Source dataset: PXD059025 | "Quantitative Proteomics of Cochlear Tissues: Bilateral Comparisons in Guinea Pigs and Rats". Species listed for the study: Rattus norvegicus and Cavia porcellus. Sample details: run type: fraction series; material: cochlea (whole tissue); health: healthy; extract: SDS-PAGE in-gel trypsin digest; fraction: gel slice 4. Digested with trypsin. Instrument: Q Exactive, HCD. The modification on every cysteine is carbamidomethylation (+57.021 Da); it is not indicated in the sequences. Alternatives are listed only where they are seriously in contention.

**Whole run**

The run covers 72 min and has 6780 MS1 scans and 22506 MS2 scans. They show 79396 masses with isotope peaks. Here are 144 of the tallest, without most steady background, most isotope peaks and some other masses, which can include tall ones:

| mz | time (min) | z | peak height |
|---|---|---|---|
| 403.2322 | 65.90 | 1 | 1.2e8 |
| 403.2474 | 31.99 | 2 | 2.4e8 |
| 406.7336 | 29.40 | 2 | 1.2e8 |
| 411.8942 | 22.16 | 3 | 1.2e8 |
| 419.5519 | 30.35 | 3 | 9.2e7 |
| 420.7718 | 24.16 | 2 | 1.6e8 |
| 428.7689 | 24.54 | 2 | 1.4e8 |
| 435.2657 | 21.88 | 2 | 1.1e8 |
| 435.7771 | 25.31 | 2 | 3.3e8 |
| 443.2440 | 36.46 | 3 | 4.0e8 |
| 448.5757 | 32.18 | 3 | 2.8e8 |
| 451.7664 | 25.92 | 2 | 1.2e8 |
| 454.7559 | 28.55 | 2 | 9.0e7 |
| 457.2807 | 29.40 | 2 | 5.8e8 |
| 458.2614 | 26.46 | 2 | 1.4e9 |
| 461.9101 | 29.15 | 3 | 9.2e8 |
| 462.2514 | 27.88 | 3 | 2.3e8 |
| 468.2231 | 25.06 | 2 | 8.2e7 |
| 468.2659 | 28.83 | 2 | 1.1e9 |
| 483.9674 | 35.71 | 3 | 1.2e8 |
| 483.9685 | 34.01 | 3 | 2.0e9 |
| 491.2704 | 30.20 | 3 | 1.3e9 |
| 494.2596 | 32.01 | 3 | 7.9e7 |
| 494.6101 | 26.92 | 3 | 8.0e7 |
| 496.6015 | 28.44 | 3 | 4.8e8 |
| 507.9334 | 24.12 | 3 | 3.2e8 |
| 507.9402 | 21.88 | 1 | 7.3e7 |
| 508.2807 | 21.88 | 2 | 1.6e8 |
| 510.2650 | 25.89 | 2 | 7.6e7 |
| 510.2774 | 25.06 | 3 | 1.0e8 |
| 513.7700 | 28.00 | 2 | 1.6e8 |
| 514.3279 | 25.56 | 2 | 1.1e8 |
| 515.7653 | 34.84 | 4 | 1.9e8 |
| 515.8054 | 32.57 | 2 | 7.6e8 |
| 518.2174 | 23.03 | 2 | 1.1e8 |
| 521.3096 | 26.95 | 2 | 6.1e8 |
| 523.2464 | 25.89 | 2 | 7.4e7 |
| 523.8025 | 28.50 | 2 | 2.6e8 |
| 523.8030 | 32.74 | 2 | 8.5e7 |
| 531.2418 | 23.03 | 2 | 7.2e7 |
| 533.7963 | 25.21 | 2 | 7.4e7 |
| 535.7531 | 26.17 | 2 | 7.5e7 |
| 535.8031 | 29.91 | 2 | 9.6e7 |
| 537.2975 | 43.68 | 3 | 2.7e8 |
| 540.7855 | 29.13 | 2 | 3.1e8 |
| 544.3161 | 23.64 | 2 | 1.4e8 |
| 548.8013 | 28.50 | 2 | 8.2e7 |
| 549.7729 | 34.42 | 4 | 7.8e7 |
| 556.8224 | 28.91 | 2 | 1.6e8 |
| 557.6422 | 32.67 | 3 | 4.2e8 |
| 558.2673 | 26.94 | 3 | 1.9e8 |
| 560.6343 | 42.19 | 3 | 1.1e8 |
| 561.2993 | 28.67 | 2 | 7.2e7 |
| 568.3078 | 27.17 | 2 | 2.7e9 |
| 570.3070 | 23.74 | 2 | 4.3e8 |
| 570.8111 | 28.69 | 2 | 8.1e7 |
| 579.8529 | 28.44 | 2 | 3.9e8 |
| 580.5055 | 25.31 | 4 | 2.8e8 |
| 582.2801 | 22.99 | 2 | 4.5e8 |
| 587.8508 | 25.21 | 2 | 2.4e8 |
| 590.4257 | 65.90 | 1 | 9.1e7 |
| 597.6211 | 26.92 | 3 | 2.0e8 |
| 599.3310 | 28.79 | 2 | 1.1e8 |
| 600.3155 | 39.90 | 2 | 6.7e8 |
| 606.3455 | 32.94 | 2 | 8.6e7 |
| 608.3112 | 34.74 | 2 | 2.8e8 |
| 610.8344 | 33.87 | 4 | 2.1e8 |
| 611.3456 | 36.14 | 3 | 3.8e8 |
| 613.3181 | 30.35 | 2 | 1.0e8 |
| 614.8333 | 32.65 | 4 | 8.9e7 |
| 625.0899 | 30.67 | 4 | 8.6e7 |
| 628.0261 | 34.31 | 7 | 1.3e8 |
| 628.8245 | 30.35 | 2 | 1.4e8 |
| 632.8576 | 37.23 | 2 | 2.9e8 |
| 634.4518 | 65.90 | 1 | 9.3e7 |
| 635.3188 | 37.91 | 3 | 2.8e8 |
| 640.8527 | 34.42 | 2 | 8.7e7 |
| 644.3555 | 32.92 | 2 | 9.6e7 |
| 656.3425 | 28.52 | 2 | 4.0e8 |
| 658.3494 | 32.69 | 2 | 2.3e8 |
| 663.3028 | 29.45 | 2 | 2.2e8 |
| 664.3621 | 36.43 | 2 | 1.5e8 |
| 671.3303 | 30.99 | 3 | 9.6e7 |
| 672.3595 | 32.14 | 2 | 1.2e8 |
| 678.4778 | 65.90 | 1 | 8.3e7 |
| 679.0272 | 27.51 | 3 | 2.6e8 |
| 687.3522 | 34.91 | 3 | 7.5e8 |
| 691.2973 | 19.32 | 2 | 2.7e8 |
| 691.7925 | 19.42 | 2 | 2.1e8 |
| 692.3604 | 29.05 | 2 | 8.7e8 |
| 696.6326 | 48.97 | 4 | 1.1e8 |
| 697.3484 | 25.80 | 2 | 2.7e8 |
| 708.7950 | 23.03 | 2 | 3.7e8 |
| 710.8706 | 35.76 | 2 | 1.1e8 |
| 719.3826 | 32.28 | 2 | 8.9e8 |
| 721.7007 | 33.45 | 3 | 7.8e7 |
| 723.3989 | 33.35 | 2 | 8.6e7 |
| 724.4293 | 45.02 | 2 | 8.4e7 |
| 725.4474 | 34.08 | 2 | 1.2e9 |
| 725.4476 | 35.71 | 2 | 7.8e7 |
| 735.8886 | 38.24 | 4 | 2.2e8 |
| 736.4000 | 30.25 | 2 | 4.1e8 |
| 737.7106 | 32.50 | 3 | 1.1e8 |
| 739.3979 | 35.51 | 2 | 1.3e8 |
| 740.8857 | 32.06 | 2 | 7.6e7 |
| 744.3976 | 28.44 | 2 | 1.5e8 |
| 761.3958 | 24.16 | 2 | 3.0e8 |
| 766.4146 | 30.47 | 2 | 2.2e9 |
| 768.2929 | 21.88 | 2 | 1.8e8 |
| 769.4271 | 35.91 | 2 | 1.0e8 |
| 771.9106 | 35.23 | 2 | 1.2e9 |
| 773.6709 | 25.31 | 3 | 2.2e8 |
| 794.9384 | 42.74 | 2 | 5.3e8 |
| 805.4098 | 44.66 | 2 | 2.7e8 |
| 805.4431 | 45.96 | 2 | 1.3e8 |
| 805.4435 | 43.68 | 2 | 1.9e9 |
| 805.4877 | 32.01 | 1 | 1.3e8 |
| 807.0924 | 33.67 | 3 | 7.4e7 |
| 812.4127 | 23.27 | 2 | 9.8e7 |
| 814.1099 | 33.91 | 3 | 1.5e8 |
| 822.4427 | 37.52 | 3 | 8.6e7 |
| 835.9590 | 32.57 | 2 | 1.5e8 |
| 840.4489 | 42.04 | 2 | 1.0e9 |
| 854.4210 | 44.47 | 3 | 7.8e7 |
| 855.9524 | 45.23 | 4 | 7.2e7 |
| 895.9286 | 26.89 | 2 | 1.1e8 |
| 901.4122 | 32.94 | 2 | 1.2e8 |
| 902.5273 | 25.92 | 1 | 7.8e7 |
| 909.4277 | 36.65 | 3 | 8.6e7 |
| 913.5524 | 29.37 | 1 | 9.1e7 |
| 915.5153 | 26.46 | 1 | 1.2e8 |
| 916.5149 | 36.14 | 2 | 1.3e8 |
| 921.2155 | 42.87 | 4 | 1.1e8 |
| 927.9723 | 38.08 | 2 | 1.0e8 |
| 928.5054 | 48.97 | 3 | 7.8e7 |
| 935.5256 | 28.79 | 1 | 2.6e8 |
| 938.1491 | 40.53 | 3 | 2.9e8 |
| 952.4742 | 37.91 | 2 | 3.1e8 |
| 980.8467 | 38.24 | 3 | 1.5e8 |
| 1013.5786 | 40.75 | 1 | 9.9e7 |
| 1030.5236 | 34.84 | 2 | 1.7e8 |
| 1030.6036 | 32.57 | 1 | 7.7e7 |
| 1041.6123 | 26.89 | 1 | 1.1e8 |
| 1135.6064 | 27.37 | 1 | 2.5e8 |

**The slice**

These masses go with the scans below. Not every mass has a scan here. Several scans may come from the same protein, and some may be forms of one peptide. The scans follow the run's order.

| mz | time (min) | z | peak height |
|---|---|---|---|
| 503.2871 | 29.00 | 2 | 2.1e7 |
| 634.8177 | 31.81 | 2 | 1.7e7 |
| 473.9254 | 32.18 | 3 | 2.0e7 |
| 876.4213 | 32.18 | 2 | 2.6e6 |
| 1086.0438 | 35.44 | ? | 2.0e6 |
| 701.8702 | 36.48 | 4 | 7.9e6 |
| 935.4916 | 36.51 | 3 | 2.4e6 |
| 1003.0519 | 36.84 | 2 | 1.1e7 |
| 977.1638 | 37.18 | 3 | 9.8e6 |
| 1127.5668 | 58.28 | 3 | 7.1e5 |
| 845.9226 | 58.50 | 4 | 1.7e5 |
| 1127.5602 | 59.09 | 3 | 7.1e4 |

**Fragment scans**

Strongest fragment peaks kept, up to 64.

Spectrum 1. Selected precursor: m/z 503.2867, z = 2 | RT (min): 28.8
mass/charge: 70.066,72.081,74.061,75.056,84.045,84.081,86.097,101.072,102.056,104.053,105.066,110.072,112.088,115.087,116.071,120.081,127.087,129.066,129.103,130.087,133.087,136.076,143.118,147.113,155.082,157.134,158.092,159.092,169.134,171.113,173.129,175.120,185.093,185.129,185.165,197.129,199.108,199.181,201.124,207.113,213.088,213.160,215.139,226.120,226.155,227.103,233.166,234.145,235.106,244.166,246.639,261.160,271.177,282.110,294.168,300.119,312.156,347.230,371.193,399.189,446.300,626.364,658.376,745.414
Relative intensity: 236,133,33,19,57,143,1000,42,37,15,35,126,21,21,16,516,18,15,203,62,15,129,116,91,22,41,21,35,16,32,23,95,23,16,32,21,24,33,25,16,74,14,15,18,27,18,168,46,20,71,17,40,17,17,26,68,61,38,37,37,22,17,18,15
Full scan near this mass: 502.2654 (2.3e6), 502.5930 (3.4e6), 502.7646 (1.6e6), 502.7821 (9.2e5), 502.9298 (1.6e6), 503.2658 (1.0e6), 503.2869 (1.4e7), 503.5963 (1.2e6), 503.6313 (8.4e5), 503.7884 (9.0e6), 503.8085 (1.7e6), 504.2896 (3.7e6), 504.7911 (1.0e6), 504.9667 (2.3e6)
Candidates, best first:
1. IFSPDVLSK - 0.99
Source protein: Prenylcysteine oxidase 1 (PCYOX1, H0UZ00)
Peak assignments:
- 70.07: immonium P
- 72.08: immonium V
- 84.08: immonium K-NH3
- 86.10: immonium L/I
- 120.08: immonium F
- 129.10: y1-H2O
- 130.09: y1-NH3
- 147.11: y1
- 173.13: LS-CO internal
- 185.09: SP internal
- 185.17: VL-CO internal
- 201.12: LS internal
- 207.11: FS-CO internal
- 213.09: PD internal
- 213.16: VL internal
- 215.14: y4-NH3++
- 233.17: a2
- 234.15: y2
- 235.11: FS internal
- 261.16: b2
- 282.11: SPD-H2O internal
- 300.12: SPD internal
- 312.16: PDV internal
- 347.23: y3
- 399.19: SPDV internal
- 446.30: y4
- 658.38: y6
- 745.41: y7

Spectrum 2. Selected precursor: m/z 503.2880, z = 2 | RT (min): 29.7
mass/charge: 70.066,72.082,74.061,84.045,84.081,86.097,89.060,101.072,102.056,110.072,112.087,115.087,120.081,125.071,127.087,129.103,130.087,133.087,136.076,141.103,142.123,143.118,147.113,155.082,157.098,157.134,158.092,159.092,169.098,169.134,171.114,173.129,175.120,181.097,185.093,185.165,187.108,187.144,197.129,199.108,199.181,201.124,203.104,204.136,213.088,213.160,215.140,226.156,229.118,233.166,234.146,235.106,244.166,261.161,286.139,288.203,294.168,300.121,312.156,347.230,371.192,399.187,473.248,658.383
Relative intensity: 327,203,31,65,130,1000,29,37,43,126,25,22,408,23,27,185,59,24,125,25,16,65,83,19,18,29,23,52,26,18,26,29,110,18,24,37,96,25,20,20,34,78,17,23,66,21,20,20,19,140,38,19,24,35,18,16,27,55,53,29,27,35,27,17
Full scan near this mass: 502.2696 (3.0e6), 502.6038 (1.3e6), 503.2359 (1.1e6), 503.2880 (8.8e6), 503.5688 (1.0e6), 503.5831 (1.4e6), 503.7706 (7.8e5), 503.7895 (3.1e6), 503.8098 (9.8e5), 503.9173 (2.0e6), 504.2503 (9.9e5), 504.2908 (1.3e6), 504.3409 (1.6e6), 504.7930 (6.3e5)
The same precursor as scan 1. Recurring here: that scan's b2, y1, y2, y3 and y6.
Candidates, best first:
1. IFSPDVLSK - 0.99
Source protein: Prenylcysteine oxidase 1 (PCYOX1, H0UZ00)
Peak assignments:
- 70.07: immonium P
- 72.08: immonium V
- 84.08: immonium K-NH3
- 86.10: immonium L/I
- 120.08: immonium F
- 129.10: y1-H2O
- 130.09: y1-NH3
- 147.11: y1
- 157.10: SP-CO internal
- 173.13: LS-CO internal
- 185.09: SP internal
- 185.17: VL-CO internal
- 201.12: LS internal
- 213.09: PD internal
- 213.16: VL internal
- 215.14: y4-NH3++
- 233.17: a2
- 234.15: y2
- 261.16: b2
- 300.12: SPD internal
- 312.16: PDV internal
- 347.23: y3
- 399.19: SPDV internal
- 658.38: y6

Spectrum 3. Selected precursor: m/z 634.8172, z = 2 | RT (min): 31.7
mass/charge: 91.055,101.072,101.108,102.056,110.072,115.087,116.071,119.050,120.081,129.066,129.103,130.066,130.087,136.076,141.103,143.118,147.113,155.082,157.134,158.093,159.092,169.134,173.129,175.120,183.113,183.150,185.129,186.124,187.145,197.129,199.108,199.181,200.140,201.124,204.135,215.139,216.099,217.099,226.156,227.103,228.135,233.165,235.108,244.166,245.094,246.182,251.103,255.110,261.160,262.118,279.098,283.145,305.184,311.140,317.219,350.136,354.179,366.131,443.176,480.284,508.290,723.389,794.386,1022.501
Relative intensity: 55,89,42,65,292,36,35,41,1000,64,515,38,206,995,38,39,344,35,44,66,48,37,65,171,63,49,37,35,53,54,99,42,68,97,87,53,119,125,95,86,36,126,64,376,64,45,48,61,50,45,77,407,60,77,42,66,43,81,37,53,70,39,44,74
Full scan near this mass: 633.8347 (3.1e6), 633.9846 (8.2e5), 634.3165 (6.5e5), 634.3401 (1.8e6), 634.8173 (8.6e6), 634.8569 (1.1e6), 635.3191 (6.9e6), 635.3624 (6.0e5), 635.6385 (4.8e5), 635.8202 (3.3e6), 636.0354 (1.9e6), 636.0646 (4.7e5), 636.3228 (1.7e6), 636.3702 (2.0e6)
Candidates, best first:
1. YFLSYDYAVK - 0.99
Source protein: Prenylcysteine oxidase 1 (PCYOX1, H0UZ00)
Peak assignments:
- 101.11: immonium K
- 120.08: immonium F
- 129.10: y1-H2O
- 130.09: y1-NH3
- 136.08: immonium Y
- 147.11: y1
- 173.13: LS-CO internal
- 183.11: LS-H2O internal
- 201.12: LS internal
- 233.17: FL-CO internal
- 235.11: YA internal
- 246.18: y2
- 251.10: SY internal
- 261.16: FL internal
- 279.10: YD internal
- 283.15: a2
- 311.14: b2
- 317.22: y3
- 350.14: DYA internal
- 366.13: SYD internal
- 480.28: y4

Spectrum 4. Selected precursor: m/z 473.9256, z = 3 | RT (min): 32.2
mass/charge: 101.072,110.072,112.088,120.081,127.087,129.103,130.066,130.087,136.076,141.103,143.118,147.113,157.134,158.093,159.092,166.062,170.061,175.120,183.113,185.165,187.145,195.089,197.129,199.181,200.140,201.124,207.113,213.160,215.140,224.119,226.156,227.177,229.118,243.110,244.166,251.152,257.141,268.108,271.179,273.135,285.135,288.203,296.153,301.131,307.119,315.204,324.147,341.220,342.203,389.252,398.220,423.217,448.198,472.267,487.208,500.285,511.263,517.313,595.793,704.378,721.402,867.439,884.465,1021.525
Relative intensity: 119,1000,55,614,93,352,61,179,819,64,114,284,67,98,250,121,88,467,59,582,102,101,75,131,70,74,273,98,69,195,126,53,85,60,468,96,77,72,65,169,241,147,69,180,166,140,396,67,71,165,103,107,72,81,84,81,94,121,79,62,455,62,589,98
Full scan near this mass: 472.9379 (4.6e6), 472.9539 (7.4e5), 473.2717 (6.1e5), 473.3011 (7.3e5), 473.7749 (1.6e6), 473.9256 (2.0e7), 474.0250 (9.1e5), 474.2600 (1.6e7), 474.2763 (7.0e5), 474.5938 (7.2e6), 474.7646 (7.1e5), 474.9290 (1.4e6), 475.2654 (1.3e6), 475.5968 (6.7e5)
Candidates, best first:
1. LVWHYGFQTLR - 0.99
Source protein: Prenylcysteine oxidase 1 (PCYOX1, H0UZ00)
Peak assignments:
- 101.07: immonium Q
- 110.07: immonium H
- 112.09: immonium R-NH3
- 120.08: immonium F
- 136.08: immonium Y
- 158.09: y1-NH3
- 159.09: immonium W
- 175.12: y1
- 185.17: a2
- 187.15: TL-CO internal
- 197.13: TL-H2O internal
- 213.16: b2
- 215.14: TL internal
- 271.18: y2-NH3
- 273.14: HY-CO internal
- 288.20: y2
- 296.15: WH-CO internal
- 301.13: HY internal
- 324.15: WH internal
- 389.25: y3
- 423.22: VWH internal
- 487.21: WHY internal
- 500.29: y4-NH3
- 511.26: y8++
- 517.31: y4
- 595.79: y9-NH3++
- 704.38: y6-NH3
- 721.40: y6
- 867.44: y7-NH3
- 884.47: y7
- 1021.53: y8

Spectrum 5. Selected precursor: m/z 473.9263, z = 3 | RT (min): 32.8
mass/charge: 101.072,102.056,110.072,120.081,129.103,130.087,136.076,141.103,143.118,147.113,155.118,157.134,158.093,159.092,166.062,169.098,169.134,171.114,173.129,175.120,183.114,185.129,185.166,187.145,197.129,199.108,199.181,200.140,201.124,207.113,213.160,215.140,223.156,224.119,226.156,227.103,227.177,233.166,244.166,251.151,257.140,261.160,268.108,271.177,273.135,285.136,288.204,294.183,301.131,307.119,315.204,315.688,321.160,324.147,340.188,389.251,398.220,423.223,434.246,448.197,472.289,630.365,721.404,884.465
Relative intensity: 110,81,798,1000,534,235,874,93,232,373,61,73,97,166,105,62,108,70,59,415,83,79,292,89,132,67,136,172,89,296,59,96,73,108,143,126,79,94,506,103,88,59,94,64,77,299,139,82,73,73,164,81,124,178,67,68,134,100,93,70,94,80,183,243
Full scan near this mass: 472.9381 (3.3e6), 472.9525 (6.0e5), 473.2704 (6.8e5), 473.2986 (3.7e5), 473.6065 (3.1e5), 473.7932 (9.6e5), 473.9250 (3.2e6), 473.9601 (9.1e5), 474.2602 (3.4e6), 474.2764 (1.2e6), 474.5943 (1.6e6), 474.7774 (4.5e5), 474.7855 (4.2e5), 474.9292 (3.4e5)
The same precursor as scan 4. Recurring here: scan 4's b2, y1, y2, y3, y6 and y7.
Candidates, best first:
1. LVWHYGFQTLR - 0.99
Source protein: Prenylcysteine oxidase 1 (PCYOX1, H0UZ00)
Peak assignments:
- 101.07: immonium Q
- 110.07: immonium H
- 120.08: immonium F
- 136.08: immonium Y
- 158.09: y1-NH3
- 159.09: immonium W
- 175.12: y1
- 185.17: a2
- 213.16: b2
- 271.18: y2-NH3
- 288.20: y2
- 389.25: y3
- 721.40: y6
- 884.47: y7

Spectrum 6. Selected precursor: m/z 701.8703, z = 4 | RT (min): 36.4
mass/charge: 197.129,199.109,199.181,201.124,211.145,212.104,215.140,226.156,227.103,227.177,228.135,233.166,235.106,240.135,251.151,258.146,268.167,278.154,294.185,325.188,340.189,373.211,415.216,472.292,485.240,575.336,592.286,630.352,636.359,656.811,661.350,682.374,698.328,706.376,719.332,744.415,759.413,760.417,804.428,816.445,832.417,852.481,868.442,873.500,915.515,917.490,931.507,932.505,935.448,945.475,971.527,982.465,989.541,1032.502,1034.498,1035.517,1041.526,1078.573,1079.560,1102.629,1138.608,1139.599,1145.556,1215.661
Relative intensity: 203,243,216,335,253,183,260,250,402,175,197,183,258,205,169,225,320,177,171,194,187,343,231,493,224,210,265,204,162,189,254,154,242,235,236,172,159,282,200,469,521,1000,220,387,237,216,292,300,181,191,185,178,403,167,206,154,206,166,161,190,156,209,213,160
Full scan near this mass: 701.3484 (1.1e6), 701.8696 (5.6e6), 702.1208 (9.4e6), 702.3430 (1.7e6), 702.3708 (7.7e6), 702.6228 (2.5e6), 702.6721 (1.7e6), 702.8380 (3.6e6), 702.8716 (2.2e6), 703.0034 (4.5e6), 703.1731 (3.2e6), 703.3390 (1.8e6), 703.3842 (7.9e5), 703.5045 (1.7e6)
Candidates, best first:
1. LATLNVEGQDFEAGGSIIHPLNLHMK - 0.90
Source protein: Prenylcysteine oxidase 1 (PCYOX1, H0UZ00)
Peak assignments:
- 268.17: b3-H2O
- 278.15: y2
- 415.22: y3
- 744.42: y14++
- 852.48: y7
- 989.54: y8
- 1041.53: b10
- 1102.63: y9

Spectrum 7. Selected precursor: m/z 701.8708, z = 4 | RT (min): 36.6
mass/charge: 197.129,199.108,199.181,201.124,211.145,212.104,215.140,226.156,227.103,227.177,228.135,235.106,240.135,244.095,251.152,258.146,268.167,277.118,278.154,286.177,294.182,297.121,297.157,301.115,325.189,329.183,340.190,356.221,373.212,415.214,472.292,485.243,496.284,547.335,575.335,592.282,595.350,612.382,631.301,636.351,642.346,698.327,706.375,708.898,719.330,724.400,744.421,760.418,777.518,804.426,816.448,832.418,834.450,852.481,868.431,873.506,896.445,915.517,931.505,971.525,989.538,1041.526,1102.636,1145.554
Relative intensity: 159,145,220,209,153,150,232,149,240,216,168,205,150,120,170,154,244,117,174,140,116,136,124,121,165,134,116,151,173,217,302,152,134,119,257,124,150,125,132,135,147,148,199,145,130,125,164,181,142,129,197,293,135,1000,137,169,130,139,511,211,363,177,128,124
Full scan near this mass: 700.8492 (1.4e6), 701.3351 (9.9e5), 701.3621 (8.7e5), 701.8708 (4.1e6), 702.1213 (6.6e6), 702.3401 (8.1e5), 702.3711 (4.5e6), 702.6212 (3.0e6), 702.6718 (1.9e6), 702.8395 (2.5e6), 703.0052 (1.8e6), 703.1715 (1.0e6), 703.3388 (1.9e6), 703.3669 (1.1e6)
The same precursor as scan 6 and at about the same time. Shared peaks include scan 6's b10, y2, y3, y7, y8, y9 and y14++.
Candidates, best first:
1. LATLNVEGQDFEAGGSIIHPLNLHMK - 0.90
Source protein: Prenylcysteine oxidase 1 (PCYOX1, H0UZ00)
Peak assignments:
- 240.14: GSI-H2O internal
- 258.15: GSI internal
- 268.17: b3-H2O
- 278.15: y2
- 286.18: b3
- 301.12: GQD internal
- 325.19: PLN internal
- 329.18: TLN internal
- 415.21: y3
- 496.28: b5-NH3
- 575.34: PLNLH internal
- 595.35: b6-NH3
- 612.38: b6
- 642.35: y5
- 706.38: PLNLHM internal
- 708.90: y13++
- 724.40: b7-NH3
- 744.42: y14++
- 852.48: y7
- 989.54: y8
- 1041.53: b10
- 1102.64: y9

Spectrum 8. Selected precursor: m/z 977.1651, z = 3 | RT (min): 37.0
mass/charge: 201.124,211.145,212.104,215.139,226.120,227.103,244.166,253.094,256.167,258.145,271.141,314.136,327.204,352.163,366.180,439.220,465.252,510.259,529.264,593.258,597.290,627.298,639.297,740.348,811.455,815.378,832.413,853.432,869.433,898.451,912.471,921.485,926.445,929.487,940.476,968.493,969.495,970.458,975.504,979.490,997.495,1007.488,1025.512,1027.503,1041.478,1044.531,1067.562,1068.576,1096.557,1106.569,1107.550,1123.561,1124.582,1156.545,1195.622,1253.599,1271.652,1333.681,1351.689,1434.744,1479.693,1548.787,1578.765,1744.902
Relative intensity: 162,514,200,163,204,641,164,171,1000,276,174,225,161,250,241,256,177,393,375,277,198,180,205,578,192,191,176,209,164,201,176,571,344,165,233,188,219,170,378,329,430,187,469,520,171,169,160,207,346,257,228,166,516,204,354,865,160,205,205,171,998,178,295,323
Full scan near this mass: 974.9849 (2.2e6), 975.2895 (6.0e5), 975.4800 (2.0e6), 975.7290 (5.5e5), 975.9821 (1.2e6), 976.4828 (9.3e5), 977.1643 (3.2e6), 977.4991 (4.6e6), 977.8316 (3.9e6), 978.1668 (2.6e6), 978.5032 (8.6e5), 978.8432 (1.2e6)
Candidates, best first:
1. AALAGGTTMIIDHVVPEPESSLTEAYEK - 0.90
Source protein: Dihydropyrimidinase-related protein 3 (Dpysl3, Q62952, Rattus norvegicus)
Peak assignments:
- 256.17: b3
- 258.15: y2-H2O
- 314.14: PES internal
- 327.20: b4
- 352.16: DHV internal
- 366.18: IDH internal
- 439.22: y3
- 510.26: y4
- 627.30: y11++
- 639.30: y5
- 740.35: y6
- 853.43: y7
- 940.48: y8
- 1027.50: y9
- 1156.55: y10
- 1253.60: y11
- 1333.68: b14-H2O
- 1351.69: b14
- 1479.69: y13
- 1578.77: y14

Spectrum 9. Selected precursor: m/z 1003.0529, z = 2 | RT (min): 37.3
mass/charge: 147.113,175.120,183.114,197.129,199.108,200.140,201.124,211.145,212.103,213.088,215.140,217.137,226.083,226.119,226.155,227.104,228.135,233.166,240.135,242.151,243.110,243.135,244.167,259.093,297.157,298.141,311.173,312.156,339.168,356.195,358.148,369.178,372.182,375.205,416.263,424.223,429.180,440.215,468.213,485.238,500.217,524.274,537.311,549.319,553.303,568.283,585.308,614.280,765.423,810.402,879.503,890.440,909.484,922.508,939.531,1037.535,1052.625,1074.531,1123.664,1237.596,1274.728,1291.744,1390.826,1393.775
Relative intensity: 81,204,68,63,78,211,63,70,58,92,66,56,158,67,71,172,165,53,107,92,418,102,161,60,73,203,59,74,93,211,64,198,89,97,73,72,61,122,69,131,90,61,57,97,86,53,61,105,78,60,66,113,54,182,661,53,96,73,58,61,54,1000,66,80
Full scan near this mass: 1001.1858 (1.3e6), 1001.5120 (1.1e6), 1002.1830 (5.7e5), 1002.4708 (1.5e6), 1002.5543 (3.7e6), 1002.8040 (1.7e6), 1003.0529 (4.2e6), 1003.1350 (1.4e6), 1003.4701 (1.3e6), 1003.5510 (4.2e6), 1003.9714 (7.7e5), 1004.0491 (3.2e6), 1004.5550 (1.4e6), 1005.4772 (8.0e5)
Candidates, best first: no confident match
Seems to contain ions of: NQLEEVPAALPPSLEQLR, charge 2, m/z 1002.55; its peaks: y1 175.12, b2 243.11, b3 356.20, y3 416.26, b4 485.24, b5 614.28, b7 810.40, y8 939.53, y12 1291.74

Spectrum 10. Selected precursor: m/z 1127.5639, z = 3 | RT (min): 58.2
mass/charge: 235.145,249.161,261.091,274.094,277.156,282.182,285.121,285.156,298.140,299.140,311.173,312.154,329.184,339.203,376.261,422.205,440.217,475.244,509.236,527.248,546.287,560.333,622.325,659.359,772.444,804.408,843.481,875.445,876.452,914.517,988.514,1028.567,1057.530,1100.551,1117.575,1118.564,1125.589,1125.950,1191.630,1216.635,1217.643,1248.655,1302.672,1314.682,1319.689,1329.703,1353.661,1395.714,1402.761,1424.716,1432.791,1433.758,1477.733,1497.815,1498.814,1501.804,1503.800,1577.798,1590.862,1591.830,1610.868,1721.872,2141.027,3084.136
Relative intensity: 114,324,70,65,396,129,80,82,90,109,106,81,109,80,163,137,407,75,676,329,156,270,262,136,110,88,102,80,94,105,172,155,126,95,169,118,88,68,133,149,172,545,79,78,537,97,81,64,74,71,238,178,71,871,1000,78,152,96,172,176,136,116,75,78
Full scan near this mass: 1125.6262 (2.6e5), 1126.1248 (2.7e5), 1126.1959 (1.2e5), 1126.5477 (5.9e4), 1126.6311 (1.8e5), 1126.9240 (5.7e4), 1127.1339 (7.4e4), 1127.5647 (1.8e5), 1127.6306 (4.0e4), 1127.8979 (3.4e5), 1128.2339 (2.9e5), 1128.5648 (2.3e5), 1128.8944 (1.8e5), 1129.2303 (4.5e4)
Candidates, best first:
1. LYYVNGIEFAASAMEMSAIAGYNAALLAYHR - 0.99
Source protein: Prenylcysteine oxidase 1 (PCYOX1, H0UZ00)
Peak assignments:
- 249.16: a2
- 277.16: b2
- 285.16: NGI internal
- 422.21: b3-H2O
- 440.22: b3
- 475.24: y3
- 546.29: y4
- 659.36: y5
- 772.44: y6
- 843.48: y7
- 914.52: y8
- 1028.57: y9
- 1191.63: y10
- 1248.66: y11
- 1302.67: y12-NH3
- 1319.69: y12
- 1432.79: y13
- 1503.80: y14
- 1590.86: y15
- 1721.87: y16

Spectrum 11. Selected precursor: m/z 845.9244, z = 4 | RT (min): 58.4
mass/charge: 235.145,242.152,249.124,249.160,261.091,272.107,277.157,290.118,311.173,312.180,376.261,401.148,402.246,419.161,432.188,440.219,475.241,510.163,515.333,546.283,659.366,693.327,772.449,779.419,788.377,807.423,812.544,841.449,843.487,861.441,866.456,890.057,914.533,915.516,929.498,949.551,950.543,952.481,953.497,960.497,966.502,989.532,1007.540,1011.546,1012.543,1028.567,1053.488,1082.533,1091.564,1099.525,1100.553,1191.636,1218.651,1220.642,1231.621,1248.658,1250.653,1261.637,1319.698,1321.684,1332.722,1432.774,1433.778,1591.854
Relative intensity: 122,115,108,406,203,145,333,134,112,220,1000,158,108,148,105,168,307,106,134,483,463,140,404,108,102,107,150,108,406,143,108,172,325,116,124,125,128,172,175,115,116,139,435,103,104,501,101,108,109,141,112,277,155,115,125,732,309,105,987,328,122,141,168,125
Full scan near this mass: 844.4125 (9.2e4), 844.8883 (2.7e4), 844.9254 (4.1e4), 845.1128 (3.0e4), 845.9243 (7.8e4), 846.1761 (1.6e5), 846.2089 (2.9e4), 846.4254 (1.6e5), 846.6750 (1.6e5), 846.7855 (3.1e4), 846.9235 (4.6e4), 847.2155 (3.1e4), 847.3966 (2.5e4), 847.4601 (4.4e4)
The same neutral mass as scan 10, in a different charge state and at about the same time. Shared peaks include scan 10's y6, y7, y8, y9, y10, y11, y12 and y13.
Candidates, best first:
1. LYYVNGIEFAASAMEMSAIAGYNAALLAYHR - 0.99
Source protein: Prenylcysteine oxidase 1 (PCYOX1, H0UZ00)
Peak assignments:
- 242.15: IAG internal
- 249.16: a2
- 261.09: ME internal
- 272.11: SAM-H2O internal
- 277.16: b2
- 290.12: SAM internal
- 312.18: y2
- 419.16: SAME internal
- 440.22: b3
- 475.24: y3
- 546.28: y4
- 659.37: y5
- 693.33: b6-NH3
- 772.45: y6
- 843.49: y7
- 861.44: y16++
- 914.53: y8
- 952.48: b8
- 1011.55: y9-NH3
- 1012.54: y9-NH3 M+1
- 1028.57: y9
- 1082.53: b9-NH3
- 1191.64: y10
- 1231.62: y11-NH3
- 1248.66: y11
- 1319.70: y12
- 1432.77: y13
- 1433.78: y13 M+1

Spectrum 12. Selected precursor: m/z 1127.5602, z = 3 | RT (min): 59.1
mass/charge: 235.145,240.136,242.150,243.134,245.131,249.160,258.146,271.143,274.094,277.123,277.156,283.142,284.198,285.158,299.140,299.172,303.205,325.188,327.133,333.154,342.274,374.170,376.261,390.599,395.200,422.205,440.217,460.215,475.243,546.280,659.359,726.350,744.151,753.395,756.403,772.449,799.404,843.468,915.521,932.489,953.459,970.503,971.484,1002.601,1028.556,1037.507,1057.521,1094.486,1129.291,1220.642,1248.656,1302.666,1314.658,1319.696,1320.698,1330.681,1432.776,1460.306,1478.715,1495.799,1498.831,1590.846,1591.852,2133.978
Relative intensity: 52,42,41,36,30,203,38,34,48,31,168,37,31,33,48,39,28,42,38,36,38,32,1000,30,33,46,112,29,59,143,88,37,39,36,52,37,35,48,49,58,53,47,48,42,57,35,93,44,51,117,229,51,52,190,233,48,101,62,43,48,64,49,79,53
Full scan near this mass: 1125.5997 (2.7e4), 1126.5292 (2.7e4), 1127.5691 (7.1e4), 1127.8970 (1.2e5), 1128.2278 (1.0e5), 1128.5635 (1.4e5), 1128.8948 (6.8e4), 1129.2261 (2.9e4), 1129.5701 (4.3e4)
The same neutral mass as scan 11, at another charge. Recurring here: that scan's y3, y4, y5, y6, y9, y11, y12 and y13.
Candidates, best first:
1. LYYVNGIEFAASAMEMSAIAGYNAALLAYHR - 0.90
Source protein: Prenylcysteine oxidase 1 (PCYOX1, H0UZ00)
Peak assignments:
- 242.15: IAG internal
- 249.16: a2
- 271.14: VNG internal
- 277.16: b2
- 285.16: NGI internal
- 422.21: b3-H2O
- 440.22: b3
- 475.24: y3
- 546.28: y4
- 659.36: y5
- 772.45: y6
- 1028.56: y9
- 1248.66: y11
- 1302.67: y12-NH3
- 1319.70: y12
- 1320.70: y12 M+1
- 1432.78: y13
- 1590.85: y15
- 1591.85: y15 M+1

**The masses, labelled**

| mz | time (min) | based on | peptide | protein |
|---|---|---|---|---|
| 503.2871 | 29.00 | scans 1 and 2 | IFSPDVLSK | PCYOX1 |
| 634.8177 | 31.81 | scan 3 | YFLSYDYAVK | PCYOX1 |
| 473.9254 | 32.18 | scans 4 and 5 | LVWHYGFQTLR | PCYOX1 |
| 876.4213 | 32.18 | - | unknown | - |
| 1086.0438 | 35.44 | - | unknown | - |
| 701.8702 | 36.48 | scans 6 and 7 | LATLNVEGQDFEAGGSIIHPLNLHMK | PCYOX1 |
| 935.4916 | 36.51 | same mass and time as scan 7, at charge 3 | LATLNVEGQDFEAGGSIIHPLNLHMK | PCYOX1 |
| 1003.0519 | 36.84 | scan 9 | unknown | - |
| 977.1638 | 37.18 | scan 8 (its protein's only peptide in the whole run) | AALAGGTTMIIDHVVPEPESSLTEAYEK | Dpysl3 (rests on one peptide) |
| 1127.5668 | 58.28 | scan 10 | LYYVNGIEFAASAMEMSAIAGYNAALLAYHR | PCYOX1 |
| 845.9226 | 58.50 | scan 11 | LYYVNGIEFAASAMEMSAIAGYNAALLAYHR | PCYOX1 |
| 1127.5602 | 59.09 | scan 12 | LYYVNGIEFAASAMEMSAIAGYNAALLAYHR | PCYOX1 |

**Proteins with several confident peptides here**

- Scans 1, 2, 3, 4, 5, 6, 7, 10, 11 and 12: 5 peptides of Prenylcysteine oxidase 1 (PCYOX1, H0UZ00). These scans cover residues 75-100, 141-151, 407-415, 421-430 and 454-484 of its 505 residues.